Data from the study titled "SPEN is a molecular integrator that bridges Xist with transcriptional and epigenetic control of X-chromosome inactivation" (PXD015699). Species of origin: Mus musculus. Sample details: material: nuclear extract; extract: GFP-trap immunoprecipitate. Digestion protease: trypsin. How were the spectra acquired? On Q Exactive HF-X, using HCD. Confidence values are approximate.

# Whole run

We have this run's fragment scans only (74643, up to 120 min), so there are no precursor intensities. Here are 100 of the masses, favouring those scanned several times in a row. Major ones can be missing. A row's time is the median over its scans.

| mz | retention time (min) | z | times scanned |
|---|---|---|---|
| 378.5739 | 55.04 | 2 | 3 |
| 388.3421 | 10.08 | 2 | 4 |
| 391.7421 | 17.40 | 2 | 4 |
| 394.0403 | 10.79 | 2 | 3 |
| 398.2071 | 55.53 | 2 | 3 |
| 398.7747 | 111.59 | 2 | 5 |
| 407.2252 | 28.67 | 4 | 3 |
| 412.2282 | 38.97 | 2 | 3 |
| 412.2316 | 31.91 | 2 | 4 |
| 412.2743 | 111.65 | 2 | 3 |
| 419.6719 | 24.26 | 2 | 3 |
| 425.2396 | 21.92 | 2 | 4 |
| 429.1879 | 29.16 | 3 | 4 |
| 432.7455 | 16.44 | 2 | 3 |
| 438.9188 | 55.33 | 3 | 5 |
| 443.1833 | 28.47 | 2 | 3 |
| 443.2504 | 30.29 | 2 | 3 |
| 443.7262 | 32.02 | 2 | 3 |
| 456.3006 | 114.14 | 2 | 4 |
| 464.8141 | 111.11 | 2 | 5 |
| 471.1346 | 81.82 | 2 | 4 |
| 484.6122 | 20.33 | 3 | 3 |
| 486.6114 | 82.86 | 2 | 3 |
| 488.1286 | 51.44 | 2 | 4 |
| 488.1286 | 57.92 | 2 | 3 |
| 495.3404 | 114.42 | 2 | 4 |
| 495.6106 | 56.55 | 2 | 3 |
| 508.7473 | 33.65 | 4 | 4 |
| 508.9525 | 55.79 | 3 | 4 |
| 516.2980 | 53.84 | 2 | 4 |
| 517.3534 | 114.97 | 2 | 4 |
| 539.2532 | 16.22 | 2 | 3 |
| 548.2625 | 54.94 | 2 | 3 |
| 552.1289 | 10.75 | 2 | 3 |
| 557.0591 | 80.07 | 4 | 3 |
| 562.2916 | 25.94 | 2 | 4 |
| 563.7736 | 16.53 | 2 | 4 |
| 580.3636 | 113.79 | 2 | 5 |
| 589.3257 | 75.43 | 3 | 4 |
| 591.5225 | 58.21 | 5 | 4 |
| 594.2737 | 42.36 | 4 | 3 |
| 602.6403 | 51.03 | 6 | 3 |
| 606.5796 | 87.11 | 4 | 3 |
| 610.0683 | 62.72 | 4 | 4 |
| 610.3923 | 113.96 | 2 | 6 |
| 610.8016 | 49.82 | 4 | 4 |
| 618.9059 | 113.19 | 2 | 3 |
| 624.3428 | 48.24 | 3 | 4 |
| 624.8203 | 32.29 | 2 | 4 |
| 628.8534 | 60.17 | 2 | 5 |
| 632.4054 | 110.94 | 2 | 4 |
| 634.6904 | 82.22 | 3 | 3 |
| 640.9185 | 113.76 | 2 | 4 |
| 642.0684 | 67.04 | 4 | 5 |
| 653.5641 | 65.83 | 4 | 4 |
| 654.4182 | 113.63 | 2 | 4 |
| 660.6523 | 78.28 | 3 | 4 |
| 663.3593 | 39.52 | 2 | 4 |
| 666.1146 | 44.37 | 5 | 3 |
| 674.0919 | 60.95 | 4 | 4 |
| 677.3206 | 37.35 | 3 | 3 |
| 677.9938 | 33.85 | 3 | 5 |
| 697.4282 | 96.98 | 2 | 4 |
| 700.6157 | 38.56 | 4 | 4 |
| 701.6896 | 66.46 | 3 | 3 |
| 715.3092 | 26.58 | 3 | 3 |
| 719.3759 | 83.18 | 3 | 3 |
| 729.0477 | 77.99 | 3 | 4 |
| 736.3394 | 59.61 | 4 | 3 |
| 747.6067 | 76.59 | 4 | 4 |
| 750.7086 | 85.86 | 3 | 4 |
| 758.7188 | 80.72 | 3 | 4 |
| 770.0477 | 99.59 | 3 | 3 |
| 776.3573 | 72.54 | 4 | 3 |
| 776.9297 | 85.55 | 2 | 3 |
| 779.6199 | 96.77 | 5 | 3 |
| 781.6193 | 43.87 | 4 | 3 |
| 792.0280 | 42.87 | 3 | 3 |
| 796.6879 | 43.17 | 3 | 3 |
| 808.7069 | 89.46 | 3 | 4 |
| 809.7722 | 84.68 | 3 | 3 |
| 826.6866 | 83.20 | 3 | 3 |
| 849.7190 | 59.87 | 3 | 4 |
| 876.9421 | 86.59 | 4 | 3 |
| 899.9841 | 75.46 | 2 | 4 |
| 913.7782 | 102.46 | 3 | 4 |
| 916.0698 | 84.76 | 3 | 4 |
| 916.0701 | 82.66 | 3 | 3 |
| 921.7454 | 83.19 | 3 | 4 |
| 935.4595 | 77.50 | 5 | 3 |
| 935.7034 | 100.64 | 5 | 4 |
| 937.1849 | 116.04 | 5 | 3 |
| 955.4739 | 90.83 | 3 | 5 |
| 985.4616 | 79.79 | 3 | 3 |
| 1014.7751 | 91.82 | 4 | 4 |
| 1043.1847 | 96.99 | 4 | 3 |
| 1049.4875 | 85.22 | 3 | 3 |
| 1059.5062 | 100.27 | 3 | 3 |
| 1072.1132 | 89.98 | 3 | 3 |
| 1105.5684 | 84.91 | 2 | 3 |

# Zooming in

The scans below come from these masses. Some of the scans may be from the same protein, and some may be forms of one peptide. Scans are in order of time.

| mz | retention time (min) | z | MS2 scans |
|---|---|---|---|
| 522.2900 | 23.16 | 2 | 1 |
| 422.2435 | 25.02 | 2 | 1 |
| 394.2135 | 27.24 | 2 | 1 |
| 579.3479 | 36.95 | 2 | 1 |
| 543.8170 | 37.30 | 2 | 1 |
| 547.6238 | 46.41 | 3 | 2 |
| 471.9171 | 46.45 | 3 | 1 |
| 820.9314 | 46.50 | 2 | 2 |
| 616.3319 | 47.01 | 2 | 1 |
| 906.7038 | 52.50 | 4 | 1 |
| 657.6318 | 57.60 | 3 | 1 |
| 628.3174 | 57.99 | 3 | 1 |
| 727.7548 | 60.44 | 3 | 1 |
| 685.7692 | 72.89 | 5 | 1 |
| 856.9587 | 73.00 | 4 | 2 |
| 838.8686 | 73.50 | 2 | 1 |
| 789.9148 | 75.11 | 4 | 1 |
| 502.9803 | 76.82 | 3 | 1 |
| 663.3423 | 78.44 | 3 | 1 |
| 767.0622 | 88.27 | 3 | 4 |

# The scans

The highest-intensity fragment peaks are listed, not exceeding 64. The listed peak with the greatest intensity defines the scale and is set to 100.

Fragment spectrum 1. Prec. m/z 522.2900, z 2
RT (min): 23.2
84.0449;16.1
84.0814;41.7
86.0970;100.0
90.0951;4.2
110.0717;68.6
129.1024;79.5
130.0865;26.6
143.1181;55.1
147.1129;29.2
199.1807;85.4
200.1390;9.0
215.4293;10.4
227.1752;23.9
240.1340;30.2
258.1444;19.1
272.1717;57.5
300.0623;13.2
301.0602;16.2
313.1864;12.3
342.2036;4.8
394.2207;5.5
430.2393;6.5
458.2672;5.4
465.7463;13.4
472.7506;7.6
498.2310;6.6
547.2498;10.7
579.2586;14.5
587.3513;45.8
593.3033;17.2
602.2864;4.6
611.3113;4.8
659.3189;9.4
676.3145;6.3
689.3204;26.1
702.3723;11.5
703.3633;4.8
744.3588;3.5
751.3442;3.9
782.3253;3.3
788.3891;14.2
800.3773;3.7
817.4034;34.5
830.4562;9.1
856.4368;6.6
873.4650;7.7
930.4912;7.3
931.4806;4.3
Putative IDs:
#1 LLDDPSKQK (99%)
Source protein: SWI/SNF-related matrix-associated actin-dependent regulator of chromatin subfamily D member 2 (Smarcd2, Q99JR8) (or a close relative)
Assignments: immonium Q-NH3 = 84.0449, immonium K-NH3 = 84.0814, immonium L/I = 86.0970, y1-H2O = 129.1024, y1-NH3 = 130.0865, y1 = 147.1129, a2 = 199.1807, b2 = 227.1752, y2-NH3 = 258.1444, internal PSK = 313.1864, b3 = 342.2036, y8 2+ = 465.7463, y5 = 587.3513, y6 = 702.3723, y7-NH3 = 800.3773, y7 = 817.4034, y8 = 930.4912

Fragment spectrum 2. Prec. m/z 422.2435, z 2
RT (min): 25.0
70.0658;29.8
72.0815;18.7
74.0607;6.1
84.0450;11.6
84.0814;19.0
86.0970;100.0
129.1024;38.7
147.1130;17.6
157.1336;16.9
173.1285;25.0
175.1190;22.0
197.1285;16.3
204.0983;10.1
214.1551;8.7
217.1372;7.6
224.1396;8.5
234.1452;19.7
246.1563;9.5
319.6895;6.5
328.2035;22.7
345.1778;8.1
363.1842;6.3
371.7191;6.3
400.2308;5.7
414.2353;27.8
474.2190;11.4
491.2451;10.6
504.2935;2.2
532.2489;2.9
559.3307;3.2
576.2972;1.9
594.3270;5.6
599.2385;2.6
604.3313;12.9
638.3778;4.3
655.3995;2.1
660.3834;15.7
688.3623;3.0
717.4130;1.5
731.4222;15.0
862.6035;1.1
Putative IDs: unassigned

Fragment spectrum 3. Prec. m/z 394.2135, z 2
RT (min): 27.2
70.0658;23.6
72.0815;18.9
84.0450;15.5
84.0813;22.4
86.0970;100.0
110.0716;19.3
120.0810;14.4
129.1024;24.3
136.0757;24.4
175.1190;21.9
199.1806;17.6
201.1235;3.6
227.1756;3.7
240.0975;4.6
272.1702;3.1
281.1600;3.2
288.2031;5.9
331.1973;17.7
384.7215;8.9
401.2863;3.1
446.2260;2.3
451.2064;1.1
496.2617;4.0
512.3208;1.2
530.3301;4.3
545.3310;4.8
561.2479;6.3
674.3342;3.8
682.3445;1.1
Relative to scan 1, the neutral mass is about 256.15 Da lighter. The peaks in common include that scan's b2. Shifted by that mass: scan 1's y5 to 331.1973 (y3 here), y6 to 446.2260 (y4 here), y7 to 561.2479 (y5 here), y8 to 674.3342 (y6 here).
Putative IDs:
#1 LLDDPSK (98%)
Source protein: SWI/SNF-related matrix-associated actin-dependent regulator of chromatin subfamily D member 2 (Smarcd2, Q99JR8) (or a close relative)
Assignments: immonium P = 70.0658, immonium K-NH3 = 84.0813, immonium L/I = 86.0970, y1-H2O = 129.1024, a2 = 199.1806, b2 = 227.1756, y3 = 331.1973, y4 = 446.2260, y5 = 561.2479, y6 = 674.3342

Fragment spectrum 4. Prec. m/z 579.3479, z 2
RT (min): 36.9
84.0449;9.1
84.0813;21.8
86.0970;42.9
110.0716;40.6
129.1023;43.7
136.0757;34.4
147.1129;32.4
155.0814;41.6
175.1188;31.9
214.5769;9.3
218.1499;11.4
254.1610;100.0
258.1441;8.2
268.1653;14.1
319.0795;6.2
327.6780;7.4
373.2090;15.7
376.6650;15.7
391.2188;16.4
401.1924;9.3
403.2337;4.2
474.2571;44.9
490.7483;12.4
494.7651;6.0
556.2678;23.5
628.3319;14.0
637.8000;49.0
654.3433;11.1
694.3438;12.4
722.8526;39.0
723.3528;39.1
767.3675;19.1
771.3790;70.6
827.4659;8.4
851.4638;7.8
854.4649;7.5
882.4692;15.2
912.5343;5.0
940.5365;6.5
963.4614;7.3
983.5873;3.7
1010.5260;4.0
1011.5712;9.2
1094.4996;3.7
Putative IDs:
#1 ISKLEQQLAK (30%)
#2 VLREEISLAK (15%)
The evidence is split between these peptides.
Assignments for the first candidate: immonium E-H2O = 84.0449, immonium K-NH3 = 84.0813, immonium L/I = 86.0970, y1-H2O = 129.1023, y1 = 147.1129, y2 = 218.1499, b7 = 827.4659, b8 = 940.5365, a9 = 983.5873, b9 = 1011.5712

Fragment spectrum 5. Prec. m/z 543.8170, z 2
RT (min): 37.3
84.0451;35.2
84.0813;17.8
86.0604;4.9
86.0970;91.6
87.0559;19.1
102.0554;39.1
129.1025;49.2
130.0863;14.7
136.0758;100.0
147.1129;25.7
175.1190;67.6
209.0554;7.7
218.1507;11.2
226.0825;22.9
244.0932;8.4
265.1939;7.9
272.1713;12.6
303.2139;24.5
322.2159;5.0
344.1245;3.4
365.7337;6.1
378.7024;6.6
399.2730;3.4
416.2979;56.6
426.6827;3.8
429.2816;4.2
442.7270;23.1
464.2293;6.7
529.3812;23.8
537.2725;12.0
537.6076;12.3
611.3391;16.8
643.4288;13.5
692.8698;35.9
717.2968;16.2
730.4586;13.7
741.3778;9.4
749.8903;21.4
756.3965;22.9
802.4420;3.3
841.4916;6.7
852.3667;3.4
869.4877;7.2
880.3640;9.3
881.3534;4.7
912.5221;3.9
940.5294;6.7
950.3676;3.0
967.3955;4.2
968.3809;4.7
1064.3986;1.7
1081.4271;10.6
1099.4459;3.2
Putative IDs: not identified
A peptide near this m/z would explain some peaks: ENYDRGYSNLLKR [z=3] - y1 = 175.1190, b2 = 244.0932, y2 = 303.2139, y3 = 416.2979, y4 = 529.3812, y5 = 643.4288, y6 = 730.4586, b9 = 1099.4459

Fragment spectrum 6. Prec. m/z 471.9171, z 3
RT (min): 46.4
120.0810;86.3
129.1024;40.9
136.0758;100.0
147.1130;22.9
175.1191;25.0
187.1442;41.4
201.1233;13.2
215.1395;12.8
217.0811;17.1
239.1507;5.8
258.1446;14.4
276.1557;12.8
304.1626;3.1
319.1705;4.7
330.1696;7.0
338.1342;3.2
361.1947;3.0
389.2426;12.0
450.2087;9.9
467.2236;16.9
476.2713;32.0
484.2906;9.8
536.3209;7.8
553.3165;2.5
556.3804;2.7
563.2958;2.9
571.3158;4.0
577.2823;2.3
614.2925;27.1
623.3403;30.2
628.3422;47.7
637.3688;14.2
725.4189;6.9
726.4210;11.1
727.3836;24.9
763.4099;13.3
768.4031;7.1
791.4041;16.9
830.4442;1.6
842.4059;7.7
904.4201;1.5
Putative IDs:
#1 VRVESGYFSLEK (99%)
Source protein: Myosin phosphatase Rho-interacting protein (Mprip, P97434)
Assignments: b2-NH3 2+ = 120.0810, y1-H2O = 129.1024, immonium Y = 136.0758, y1 = 147.1130, internal SL = 201.1233, internal ES = 217.0811, b2-NH3 = 239.1507, y2-H2O = 258.1446, y2 = 276.1557, y3 = 389.2426, y4 = 476.2713, b4 = 484.2906, b5 = 571.3158, y5 = 623.3403, b6 = 628.3422, a7 = 763.4099, b7 = 791.4041

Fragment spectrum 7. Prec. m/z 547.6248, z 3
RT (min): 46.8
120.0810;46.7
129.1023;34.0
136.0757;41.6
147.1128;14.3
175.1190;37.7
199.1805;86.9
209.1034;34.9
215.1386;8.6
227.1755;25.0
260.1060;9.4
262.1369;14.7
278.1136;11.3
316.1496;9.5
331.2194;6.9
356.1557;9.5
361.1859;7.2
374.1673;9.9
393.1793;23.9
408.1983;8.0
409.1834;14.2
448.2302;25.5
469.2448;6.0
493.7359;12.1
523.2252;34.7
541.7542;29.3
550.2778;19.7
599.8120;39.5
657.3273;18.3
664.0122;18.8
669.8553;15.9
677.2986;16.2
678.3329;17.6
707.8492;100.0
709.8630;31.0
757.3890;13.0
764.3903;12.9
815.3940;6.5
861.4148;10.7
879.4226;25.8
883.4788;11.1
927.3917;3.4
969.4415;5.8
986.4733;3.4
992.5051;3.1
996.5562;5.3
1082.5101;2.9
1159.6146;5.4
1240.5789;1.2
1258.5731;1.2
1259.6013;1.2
Putative IDs:
#1 IITDVIGNPEEERR (99%)
Source protein: SWI/SNF-related matrix-associated actin-dependent regulator of chromatin subfamily D member 2 (Smarcd2, Q99JR8)
Assignments: y1 = 175.1190, a2 = 199.1805, internal IT = 215.1386, b2 = 227.1755, internal TDV = 316.1496, y2 = 331.2194, y8 2+ = 493.7359, y9 2+ = 550.2778, y10 2+ = 599.8120, y11 2+ = 657.3273, y12 2+ = 707.8492, y13 2+ = 764.3903, y6 = 815.3940, y8-NH3 = 969.4415, y8 = 986.4733
Probable second peptide in the scan: HAAENPGKYNILGTNTIMDK [z=4] - y1 = 147.1128, b2 = 209.1034, y3 = 393.1793, b4 = 409.1834, b5 = 523.2252, b7 = 677.2986, y8 = 879.4226, y9 = 992.5051

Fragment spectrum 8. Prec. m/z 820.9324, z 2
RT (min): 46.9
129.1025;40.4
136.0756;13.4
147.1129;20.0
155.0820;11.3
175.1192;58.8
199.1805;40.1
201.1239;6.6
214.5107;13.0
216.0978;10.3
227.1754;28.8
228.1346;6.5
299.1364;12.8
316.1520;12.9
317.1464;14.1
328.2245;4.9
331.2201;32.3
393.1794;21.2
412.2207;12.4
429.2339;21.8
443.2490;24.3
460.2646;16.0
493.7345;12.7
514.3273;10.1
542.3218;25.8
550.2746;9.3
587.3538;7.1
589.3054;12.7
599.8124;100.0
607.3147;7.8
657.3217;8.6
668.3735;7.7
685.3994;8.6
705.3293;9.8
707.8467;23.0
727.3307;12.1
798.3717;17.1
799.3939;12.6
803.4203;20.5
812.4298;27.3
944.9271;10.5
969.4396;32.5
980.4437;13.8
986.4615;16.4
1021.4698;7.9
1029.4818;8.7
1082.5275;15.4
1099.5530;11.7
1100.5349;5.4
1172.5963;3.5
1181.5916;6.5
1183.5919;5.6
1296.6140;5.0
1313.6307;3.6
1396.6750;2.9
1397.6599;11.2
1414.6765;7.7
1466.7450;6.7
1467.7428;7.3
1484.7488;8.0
The same neutral mass as scan 7, at another charge and at about the same time. Shared peaks include that scan's y1, y2, y8, y8 2+, y9 2+, y10 2+, y11 2+ and y12 2+.
Putative IDs:
#1 IITDVIGNPEEERR (99%)
Source protein: SWI/SNF-related matrix-associated actin-dependent regulator of chromatin subfamily D member 2 (Smarcd2, Q99JR8)
Assignments: y1 = 175.1192, a2 = 199.1805, b2 = 227.1754, internal TDV = 316.1520, b3 = 328.2245, y2 = 331.2201, internal ITDV = 429.2339, b4 = 443.2490, y3 = 460.2646, y8 2+ = 493.7345, b5 = 542.3218, y9 2+ = 550.2746, y4 = 589.3054, y10 2+ = 599.8124, y11 2+ = 657.3217, y12 2+ = 707.8467, y6-NH3 = 798.3717, precursor-NH3 2+ = 812.4298, y8-NH3 = 969.4396, y8 = 986.4615, y9-NH3 = 1082.5275, y9 = 1099.5530, b11 = 1181.5916, y11-NH3 = 1296.6140, y11 = 1313.6307, y12-H2O = 1396.6750, y12-NH3 = 1397.6599, y12 = 1414.6765, b13 = 1466.7450, b13 M+1 = 1467.7428

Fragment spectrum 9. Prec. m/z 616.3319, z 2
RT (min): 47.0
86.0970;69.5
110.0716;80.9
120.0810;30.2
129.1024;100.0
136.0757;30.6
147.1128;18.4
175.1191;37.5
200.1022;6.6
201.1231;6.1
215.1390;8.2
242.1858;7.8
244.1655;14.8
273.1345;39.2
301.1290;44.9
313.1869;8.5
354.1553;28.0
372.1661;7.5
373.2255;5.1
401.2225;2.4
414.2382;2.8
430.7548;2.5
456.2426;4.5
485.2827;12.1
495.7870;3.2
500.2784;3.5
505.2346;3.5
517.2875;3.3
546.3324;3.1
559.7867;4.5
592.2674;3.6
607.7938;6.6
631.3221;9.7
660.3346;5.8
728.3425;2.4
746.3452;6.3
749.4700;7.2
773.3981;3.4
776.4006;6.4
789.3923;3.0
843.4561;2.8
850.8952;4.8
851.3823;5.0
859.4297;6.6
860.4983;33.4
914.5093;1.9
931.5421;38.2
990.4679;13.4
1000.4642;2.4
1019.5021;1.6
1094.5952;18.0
Putative IDs:
#1 IKMIDMPVER (98%)
Source protein: RNA-binding protein with serine-rich domain 1 (Rnps1, Q99M28)
Assignments: immonium L/I = 86.0970, y1 = 175.1191, b2 = 242.1858, b3 = 373.2255, b8-NH3 2+ = 456.2426, y4 = 500.2784, y9 2+ = 559.7867, y5 = 631.3221, y6-H2O = 728.3425, y6 = 746.3452, y7 = 859.4297, y8 = 990.4679

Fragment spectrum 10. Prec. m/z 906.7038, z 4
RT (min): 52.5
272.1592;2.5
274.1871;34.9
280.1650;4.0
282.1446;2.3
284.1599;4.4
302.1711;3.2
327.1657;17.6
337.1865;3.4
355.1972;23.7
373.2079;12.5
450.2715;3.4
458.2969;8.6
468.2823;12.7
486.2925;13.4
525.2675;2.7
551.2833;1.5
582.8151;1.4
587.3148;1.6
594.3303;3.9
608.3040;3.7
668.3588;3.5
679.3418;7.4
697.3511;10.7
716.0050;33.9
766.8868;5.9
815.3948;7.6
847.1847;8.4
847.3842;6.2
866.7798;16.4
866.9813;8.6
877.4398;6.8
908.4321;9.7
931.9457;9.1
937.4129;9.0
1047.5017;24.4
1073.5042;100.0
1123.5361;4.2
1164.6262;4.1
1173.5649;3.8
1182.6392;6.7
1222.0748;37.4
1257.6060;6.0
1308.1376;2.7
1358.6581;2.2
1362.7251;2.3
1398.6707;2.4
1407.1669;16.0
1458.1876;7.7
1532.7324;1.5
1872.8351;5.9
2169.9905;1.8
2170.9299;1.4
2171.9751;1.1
Putative IDs: none found

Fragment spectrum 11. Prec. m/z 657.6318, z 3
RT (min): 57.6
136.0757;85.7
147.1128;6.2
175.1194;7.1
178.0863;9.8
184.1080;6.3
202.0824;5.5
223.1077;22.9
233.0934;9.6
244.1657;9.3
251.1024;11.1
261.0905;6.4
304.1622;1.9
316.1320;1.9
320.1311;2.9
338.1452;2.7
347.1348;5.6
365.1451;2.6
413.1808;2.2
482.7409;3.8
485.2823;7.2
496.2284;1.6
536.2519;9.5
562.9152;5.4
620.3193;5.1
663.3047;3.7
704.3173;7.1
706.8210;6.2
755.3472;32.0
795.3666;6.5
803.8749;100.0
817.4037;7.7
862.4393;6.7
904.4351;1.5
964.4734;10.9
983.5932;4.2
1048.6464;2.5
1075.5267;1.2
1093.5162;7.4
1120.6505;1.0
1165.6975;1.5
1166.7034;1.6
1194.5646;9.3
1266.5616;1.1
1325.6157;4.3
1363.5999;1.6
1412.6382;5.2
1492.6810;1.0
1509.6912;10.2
Putative IDs:
#1 YSNPPSMT(-h2o)EFLCKQCP(ox)K (15%)
#2 YSNPPSM(ox)TE(-h2o)FLCKQCPK (15%)
#3 YSNPPSM(ox)T(-h2o)EFLCKQCPK (10%)
Same sequence; the site is what is uncertain.
Source protein: 1-acyl-sn-glycerol-3-phosphate acyltransferase epsilon (Agpat5, Q9D1E8), if the peptide is right
Assignments for the first candidate: immonium Y = 136.0757, y1 = 147.1128, internal SN = 202.0824, a2 = 223.1077, b2-H2O = 233.0934, b2 = 251.1024, internal PSM = 316.1320, b3-H2O = 347.1348, b3 = 365.1451, y14 3+ = 536.2519, y11 2+ = 663.3047, y12 2+ = 706.8210, y13 2+ = 755.3472, y14-NH3 2+ = 795.3666, y14 2+ = 803.8749, y9-H2O = 1093.5162, y10 = 1194.5646, y11 = 1325.6157, y12 = 1412.6382, y13 = 1509.6912

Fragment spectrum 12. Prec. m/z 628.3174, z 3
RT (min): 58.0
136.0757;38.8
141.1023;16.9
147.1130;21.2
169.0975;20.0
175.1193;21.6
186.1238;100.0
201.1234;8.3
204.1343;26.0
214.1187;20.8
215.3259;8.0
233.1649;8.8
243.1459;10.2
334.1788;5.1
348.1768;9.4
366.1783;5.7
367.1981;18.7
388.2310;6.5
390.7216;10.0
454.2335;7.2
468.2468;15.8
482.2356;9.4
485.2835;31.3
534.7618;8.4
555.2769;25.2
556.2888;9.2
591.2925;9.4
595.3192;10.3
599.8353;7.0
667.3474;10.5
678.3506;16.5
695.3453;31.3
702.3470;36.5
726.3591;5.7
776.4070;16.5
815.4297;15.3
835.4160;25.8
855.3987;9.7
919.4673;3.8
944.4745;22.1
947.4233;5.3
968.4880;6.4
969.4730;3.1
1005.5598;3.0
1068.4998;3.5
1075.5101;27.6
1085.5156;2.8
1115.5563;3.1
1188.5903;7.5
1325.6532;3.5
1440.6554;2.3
Putative IDs:
#1 NVTKDHIMEIFSTYGK (99%)
Source protein: RNA-binding protein with serine-rich domain 1 (Rnps1, Q99M28)
Assignments: immonium Y = 136.0757, y1 = 147.1130, a2 = 186.1238, internal VT = 201.1234, y2 = 204.1343, b2 = 214.1187, b6 2+ = 348.1768, internal DHI = 366.1783, y3 = 367.1981, y4 = 468.2468, internal TKDH = 482.2356, b9 2+ = 534.7618, y5 = 555.2769, a6 = 667.3474, b6 = 695.3453, y6 = 702.3470, y7 = 815.4297, y14 2+ = 835.4160, y8 = 944.4745, b9 = 1068.4998, y9 = 1075.5101, y10 = 1188.5903, y11 = 1325.6532

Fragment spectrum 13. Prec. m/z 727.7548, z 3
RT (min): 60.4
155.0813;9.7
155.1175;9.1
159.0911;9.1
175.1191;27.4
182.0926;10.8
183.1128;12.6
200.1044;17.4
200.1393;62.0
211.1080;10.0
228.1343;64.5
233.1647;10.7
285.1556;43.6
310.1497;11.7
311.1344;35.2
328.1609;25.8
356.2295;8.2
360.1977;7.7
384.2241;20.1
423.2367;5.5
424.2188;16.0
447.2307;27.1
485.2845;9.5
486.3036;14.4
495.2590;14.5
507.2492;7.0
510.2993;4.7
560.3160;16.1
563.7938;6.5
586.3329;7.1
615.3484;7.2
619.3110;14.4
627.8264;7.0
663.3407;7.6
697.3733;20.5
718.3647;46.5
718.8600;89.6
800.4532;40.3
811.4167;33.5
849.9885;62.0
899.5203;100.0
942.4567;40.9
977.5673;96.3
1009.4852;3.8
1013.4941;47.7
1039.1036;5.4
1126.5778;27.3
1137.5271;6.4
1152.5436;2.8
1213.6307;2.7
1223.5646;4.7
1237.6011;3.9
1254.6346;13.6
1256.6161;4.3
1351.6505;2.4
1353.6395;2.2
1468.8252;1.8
Putative IDs:
#1 NLGVVVAPHALRLPEEPITR (90%)
Source protein: Large ribosomal subunit protein bL9m (Mrpl9, Q99N94)
Assignments: y1 = 175.1191, a2 = 200.1393, b2-NH3 = 211.1080, b2 = 228.1343, b3 = 285.1556, a4 = 356.2295, b4 = 384.2241, y4 = 486.3036, y5 = 615.3484, y14 2+ = 800.4532, y15 2+ = 849.9885, y16 2+ = 899.5203, y18 2+ = 977.5673

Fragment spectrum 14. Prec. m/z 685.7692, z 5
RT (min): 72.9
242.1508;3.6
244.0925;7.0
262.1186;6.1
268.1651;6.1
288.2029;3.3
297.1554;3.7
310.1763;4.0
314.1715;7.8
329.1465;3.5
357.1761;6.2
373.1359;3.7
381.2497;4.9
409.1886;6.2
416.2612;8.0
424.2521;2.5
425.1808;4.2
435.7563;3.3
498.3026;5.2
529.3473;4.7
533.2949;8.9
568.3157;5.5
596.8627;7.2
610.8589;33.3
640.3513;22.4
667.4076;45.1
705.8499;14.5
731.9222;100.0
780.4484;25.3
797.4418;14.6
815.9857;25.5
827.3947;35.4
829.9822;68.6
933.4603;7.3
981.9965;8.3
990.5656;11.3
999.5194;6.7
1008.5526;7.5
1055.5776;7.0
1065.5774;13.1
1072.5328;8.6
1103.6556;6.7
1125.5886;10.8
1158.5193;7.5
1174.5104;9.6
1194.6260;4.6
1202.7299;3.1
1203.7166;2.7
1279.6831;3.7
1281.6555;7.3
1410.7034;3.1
Putative IDs:
#1 IRLDQDRLPIIEPVINEESEGIDHNIQIR (99%)
Source protein: Non-structural maintenance of chromosomes element 4 (Nsmce4a, G3XA30)
Assignments: internal IQ = 242.1508, internal DQ = 244.0925, y2 = 288.2029, internal LDQ = 357.1761, internal NEE = 373.1359, y3 = 416.2612, internal PVIN = 424.2521, b4 = 498.3026, y4 = 529.3473, y9 2+ = 533.2949, b10 2+ = 610.8589, b11 2+ = 667.4076, y12 2+ = 705.8499, b12 2+ = 731.9222, y6 = 780.4484, y14 2+ = 827.3947, b14 2+ = 829.9822, y17 2+ = 981.9965, y8 = 1008.5526, y9 = 1065.5774, y10 = 1194.6260, y11 = 1281.6555, y12 = 1410.7034

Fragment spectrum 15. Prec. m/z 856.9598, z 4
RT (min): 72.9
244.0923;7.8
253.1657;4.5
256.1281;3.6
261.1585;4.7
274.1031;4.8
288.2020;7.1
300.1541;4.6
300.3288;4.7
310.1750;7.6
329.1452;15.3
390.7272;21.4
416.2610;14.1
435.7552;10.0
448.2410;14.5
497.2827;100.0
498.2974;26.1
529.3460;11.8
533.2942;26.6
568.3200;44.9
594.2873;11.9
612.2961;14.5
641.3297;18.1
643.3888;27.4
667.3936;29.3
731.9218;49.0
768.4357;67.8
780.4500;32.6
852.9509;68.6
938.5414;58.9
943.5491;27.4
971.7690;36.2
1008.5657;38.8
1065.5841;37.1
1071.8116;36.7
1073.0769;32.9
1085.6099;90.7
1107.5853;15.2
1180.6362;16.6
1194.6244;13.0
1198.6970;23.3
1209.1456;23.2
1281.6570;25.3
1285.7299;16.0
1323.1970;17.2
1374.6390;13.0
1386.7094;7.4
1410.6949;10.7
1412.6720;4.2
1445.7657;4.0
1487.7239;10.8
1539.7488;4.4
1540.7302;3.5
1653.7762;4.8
Same neutral mass as scan 14, in a different charge state and at about the same time. Shared peaks include that scan's y4, y6, y8, y9, y9 2+, y10, y11 and y12.
Putative IDs:
#1 IRLDQDRLPIIEPVINEESEGIDHNIQIR (99%)
Source protein: Non-structural maintenance of chromosomes element 4 (Nsmce4a, G3XA30)
Assignments: internal DQ = 244.0923, b2-NH3 = 253.1657, internal SEG = 274.1031, y2 = 288.2020, internal EGI = 300.1541, y6 2+ = 390.7272, y3 = 416.2610, y7 2+ = 448.2410, b8-NH3 2+ = 497.2827, b4 = 498.2974, y4 = 529.3460, y9 2+ = 533.2942, y11 2+ = 641.3297, y5 = 643.3888, b11 2+ = 667.3936, b12 2+ = 731.9218, y6 = 780.4500, b16 2+ = 943.5491, y8 = 1008.5657, y9 = 1065.5841, b19-NH3 2+ = 1107.5853, b20 2+ = 1180.6362, y10 = 1194.6244, b21 2+ = 1209.1456, y11 = 1281.6570, b23 2+ = 1323.1970, y12 = 1410.6949, y13 = 1539.7488, y14 = 1653.7762

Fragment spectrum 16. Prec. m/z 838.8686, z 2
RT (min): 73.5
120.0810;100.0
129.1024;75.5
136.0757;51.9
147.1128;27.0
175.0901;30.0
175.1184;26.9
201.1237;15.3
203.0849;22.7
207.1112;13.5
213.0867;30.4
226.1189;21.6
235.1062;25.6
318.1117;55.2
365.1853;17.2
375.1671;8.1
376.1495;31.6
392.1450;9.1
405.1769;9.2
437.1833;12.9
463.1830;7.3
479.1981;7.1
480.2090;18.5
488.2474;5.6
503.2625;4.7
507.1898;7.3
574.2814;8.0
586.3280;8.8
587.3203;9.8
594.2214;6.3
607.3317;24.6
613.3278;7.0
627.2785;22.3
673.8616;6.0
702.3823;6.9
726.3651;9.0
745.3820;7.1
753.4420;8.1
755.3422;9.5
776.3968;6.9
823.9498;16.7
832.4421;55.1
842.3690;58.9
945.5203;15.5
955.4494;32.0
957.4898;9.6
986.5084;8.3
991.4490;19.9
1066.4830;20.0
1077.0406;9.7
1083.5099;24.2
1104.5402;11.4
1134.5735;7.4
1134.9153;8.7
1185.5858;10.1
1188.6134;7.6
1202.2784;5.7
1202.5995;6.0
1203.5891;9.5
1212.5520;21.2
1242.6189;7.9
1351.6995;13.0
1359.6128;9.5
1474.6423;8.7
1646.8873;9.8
Putative IDs:
#1 MADFEQLSQFDSMK (99%)
Source protein: Chromodomain-helicase-DNA-binding protein 9 (Chd9, Q8BYH8)
Assignments: immonium F = 120.0810, y1-H2O = 129.1024, y1 = 147.1128, a2 = 175.0901, internal LS = 201.1237, b2 = 203.0849, b3 = 318.1117, y3 = 365.1853, internal DFE = 392.1450, internal FEQ = 405.1769, y4-NH3 = 463.1830, y4 = 480.2090, b5 = 594.2214, y5 = 627.2785, y6 = 755.3422, y7 = 842.3690, y8 = 955.4494, y9-NH3 = 1066.4830, y9 = 1083.5099, y10 = 1212.5520, y11 = 1359.6128, y12 = 1474.6423

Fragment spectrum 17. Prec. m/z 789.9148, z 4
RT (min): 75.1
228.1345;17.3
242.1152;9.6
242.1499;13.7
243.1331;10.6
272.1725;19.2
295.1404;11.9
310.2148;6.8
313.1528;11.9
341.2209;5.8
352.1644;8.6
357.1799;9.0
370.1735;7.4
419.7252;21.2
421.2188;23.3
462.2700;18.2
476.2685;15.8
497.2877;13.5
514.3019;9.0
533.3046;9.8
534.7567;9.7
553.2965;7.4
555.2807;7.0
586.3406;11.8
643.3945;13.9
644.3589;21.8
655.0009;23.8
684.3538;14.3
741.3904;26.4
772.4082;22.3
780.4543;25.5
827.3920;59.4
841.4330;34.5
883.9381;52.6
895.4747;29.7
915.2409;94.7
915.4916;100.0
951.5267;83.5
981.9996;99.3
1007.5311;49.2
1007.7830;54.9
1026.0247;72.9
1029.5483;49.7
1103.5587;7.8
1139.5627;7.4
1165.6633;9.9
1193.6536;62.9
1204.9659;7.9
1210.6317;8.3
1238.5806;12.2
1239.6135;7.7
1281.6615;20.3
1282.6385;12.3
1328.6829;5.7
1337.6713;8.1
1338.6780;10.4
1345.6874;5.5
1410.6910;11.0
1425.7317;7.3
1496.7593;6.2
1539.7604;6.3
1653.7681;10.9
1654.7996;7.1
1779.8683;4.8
Putative IDs:
#1 LDQDRLPIIEPVINEESEGIDHNIQIR isolated at M+1 (99%)
Source protein: Non-structural maintenance of chromosomes element 4 (Nsmce4a, G3XA30)
Assignments: internal IN = 228.1345, internal IQ = 242.1499, internal IE = 243.1331, internal PVI = 310.2148, b3 = 357.1799, b7 2+ = 419.7252, b8 2+ = 476.2685, internal PVINE = 553.2965, y5 = 643.3945, y17 3+ = 655.0009, b6 = 741.3904, y6 = 780.4543, y14 2+ = 827.3920, y15 2+ = 883.9381, y7 = 895.4747, b8 = 951.5267, y17 2+ = 981.9996, a10 = 1165.6633, b10 = 1193.6536, y11 = 1281.6615, y12 = 1410.6910, b25-H2O 2+ = 1425.7317, y13 = 1539.7604, y14 = 1653.7681

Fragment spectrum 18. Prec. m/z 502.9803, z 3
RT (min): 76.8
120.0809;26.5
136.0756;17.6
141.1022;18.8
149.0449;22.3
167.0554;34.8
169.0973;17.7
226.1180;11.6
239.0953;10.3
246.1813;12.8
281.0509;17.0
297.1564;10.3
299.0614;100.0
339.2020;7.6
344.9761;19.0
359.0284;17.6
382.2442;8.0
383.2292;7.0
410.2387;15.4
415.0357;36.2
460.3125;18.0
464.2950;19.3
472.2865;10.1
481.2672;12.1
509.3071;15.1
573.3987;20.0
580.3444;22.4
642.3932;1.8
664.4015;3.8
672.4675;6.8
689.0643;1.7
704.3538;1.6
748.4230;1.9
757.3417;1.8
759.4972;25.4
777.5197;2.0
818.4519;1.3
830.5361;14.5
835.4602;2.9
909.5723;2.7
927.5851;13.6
Putative IDs:
#1 GPAALVAPASVITIVK (99%)
Source protein: Transcription factor MafF (Maff, O54791)
Assignments: b3 = 226.1180, y2 = 246.1813, b4 = 297.1564, internal VAPA = 339.2020, a5 = 382.2442, b5 = 410.2387, y4 = 460.3125, y9 2+ = 464.2950, b6 = 509.3071, y5 = 573.3987, b7 = 580.3444, y6 = 672.4675, y7 = 759.4972, y8 = 830.5361, b10 = 835.4602, y9-H2O = 909.5723, y9 = 927.5851

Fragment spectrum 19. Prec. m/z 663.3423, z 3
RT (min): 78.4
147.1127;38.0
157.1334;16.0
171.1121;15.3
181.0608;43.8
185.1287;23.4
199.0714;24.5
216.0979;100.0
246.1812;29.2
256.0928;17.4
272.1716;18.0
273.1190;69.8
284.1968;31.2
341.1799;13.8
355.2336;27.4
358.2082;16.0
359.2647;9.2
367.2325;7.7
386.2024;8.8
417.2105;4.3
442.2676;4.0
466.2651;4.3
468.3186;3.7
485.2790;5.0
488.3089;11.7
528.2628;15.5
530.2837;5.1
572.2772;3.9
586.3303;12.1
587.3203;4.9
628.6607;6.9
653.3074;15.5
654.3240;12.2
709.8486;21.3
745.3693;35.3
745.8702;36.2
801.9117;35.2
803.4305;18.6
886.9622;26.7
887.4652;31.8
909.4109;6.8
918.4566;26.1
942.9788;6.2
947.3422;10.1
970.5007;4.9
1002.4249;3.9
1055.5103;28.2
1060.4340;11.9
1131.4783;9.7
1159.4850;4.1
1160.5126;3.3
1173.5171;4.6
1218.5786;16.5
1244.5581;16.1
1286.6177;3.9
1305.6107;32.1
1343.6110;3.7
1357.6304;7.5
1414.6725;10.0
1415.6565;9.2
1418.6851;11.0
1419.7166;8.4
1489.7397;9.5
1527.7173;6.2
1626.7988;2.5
Putative IDs:
#1 SQGIIALSYHDWEEIVK (99%)
Source protein: Non-structural maintenance of chromosomes element 4 (Nsmce4a, G3XA30)
Assignments: y1 = 147.1127, internal IA-CO = 157.1334, internal GI = 171.1121, internal IA = 185.1287, b2-NH3 = 199.0714, b2 = 216.0979, y2 = 246.1812, b3-NH3 = 256.0928, b3 = 273.1190, internal GII = 284.1968, internal GIIA = 355.2336, a4 = 358.2082, y3 = 359.2647, b4 = 386.2024, y4 = 488.3089, y8 2+ = 528.2628, y10 2+ = 653.3074, y11 2+ = 709.8486, y12 2+ = 745.3693, y12 2+ M+1 = 745.8702, y13 2+ = 801.9117, y6 = 803.4305, y15 2+ = 886.9622, y15 2+ M+1 = 887.4652, y7 = 918.4566, y8 = 1055.5103, y9 = 1218.5786, y10 = 1305.6107, y11 = 1418.6851, y12 = 1489.7397

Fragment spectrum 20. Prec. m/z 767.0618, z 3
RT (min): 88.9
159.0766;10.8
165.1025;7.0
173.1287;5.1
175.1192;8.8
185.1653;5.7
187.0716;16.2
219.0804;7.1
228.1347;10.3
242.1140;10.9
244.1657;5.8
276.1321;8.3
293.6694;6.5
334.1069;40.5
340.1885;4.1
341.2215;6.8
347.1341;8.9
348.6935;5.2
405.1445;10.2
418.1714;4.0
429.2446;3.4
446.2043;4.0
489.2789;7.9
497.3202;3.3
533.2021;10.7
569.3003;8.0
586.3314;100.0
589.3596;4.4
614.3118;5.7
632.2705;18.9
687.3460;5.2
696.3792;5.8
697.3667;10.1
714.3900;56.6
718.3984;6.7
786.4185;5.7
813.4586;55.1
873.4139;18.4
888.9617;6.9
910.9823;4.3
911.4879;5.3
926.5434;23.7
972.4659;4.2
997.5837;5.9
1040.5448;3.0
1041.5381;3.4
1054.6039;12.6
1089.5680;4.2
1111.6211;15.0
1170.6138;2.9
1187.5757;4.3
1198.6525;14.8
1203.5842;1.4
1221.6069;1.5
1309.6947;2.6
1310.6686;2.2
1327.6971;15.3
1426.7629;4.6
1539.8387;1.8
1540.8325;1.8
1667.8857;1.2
Putative IDs: no confident match

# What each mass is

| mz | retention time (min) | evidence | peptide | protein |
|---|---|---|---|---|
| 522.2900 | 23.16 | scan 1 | LLDDPSKQK | Smarcd2 (or a close relative) |
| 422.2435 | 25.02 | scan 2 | unassigned | - |
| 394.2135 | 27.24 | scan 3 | LLDDPSK | Smarcd2 (or a close relative) |
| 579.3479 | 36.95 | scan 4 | ISKLEQQLAK (only a guess) | - |
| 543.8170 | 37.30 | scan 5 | unassigned | - |
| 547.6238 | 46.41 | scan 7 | IITDVIGNPEEERR | Smarcd2 |
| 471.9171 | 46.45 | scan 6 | VRVESGYFSLEK | Mprip |
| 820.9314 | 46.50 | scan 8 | IITDVIGNPEEERR | Smarcd2 |
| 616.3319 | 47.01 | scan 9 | IKMIDMPVER | Rnps1 |
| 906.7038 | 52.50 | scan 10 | unassigned | - |
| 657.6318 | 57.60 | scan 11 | YSNPPSMT(-h2o)EFLCKQCP(ox)K (only a guess) | Agpat5, if the peptide is right |
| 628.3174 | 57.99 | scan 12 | NVTKDHIMEIFSTYGK | Rnps1 |
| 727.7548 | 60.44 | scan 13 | NLGVVVAPHALRLPEEPITR | Mrpl9 |
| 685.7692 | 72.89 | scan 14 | IRLDQDRLPIIEPVINEESEGIDHNIQIR | Nsmce4a |
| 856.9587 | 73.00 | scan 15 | IRLDQDRLPIIEPVINEESEGIDHNIQIR | Nsmce4a |
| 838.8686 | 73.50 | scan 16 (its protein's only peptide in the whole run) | MADFEQLSQFDSMK | Chd9 (rests on one peptide) |
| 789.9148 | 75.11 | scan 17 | LDQDRLPIIEPVINEESEGIDHNIQIR isolated at M+1 | Nsmce4a |
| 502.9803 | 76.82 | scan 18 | GPAALVAPASVITIVK | Maff |
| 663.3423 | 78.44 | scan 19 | SQGIIALSYHDWEEIVK | Nsmce4a |
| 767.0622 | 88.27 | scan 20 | unassigned | - |

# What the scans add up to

- Scans 1, 3, 7 and 8: 3 peptides of SWI/SNF-related matrix-associated actin-dependent regulator of chromatin subfamily D member 2 (Smarcd2, Q99JR8). These scans cover residues 238-246 and 481-494 of its 531 residues. 2 of the peptides could also come from a close relative.
- Scans 9 and 12: 2 peptides of RNA-binding protein with serine-rich domain 1 (Rnps1, Q99M28). These scans cover residues 171-196 of its 305 residues.
- Scans 14, 15, 17 and 19: 3 peptides of Non-structural maintenance of chromosomes element 4 (Nsmce4a, G3XA30). These scans cover residues 316-361 of its 381 residues.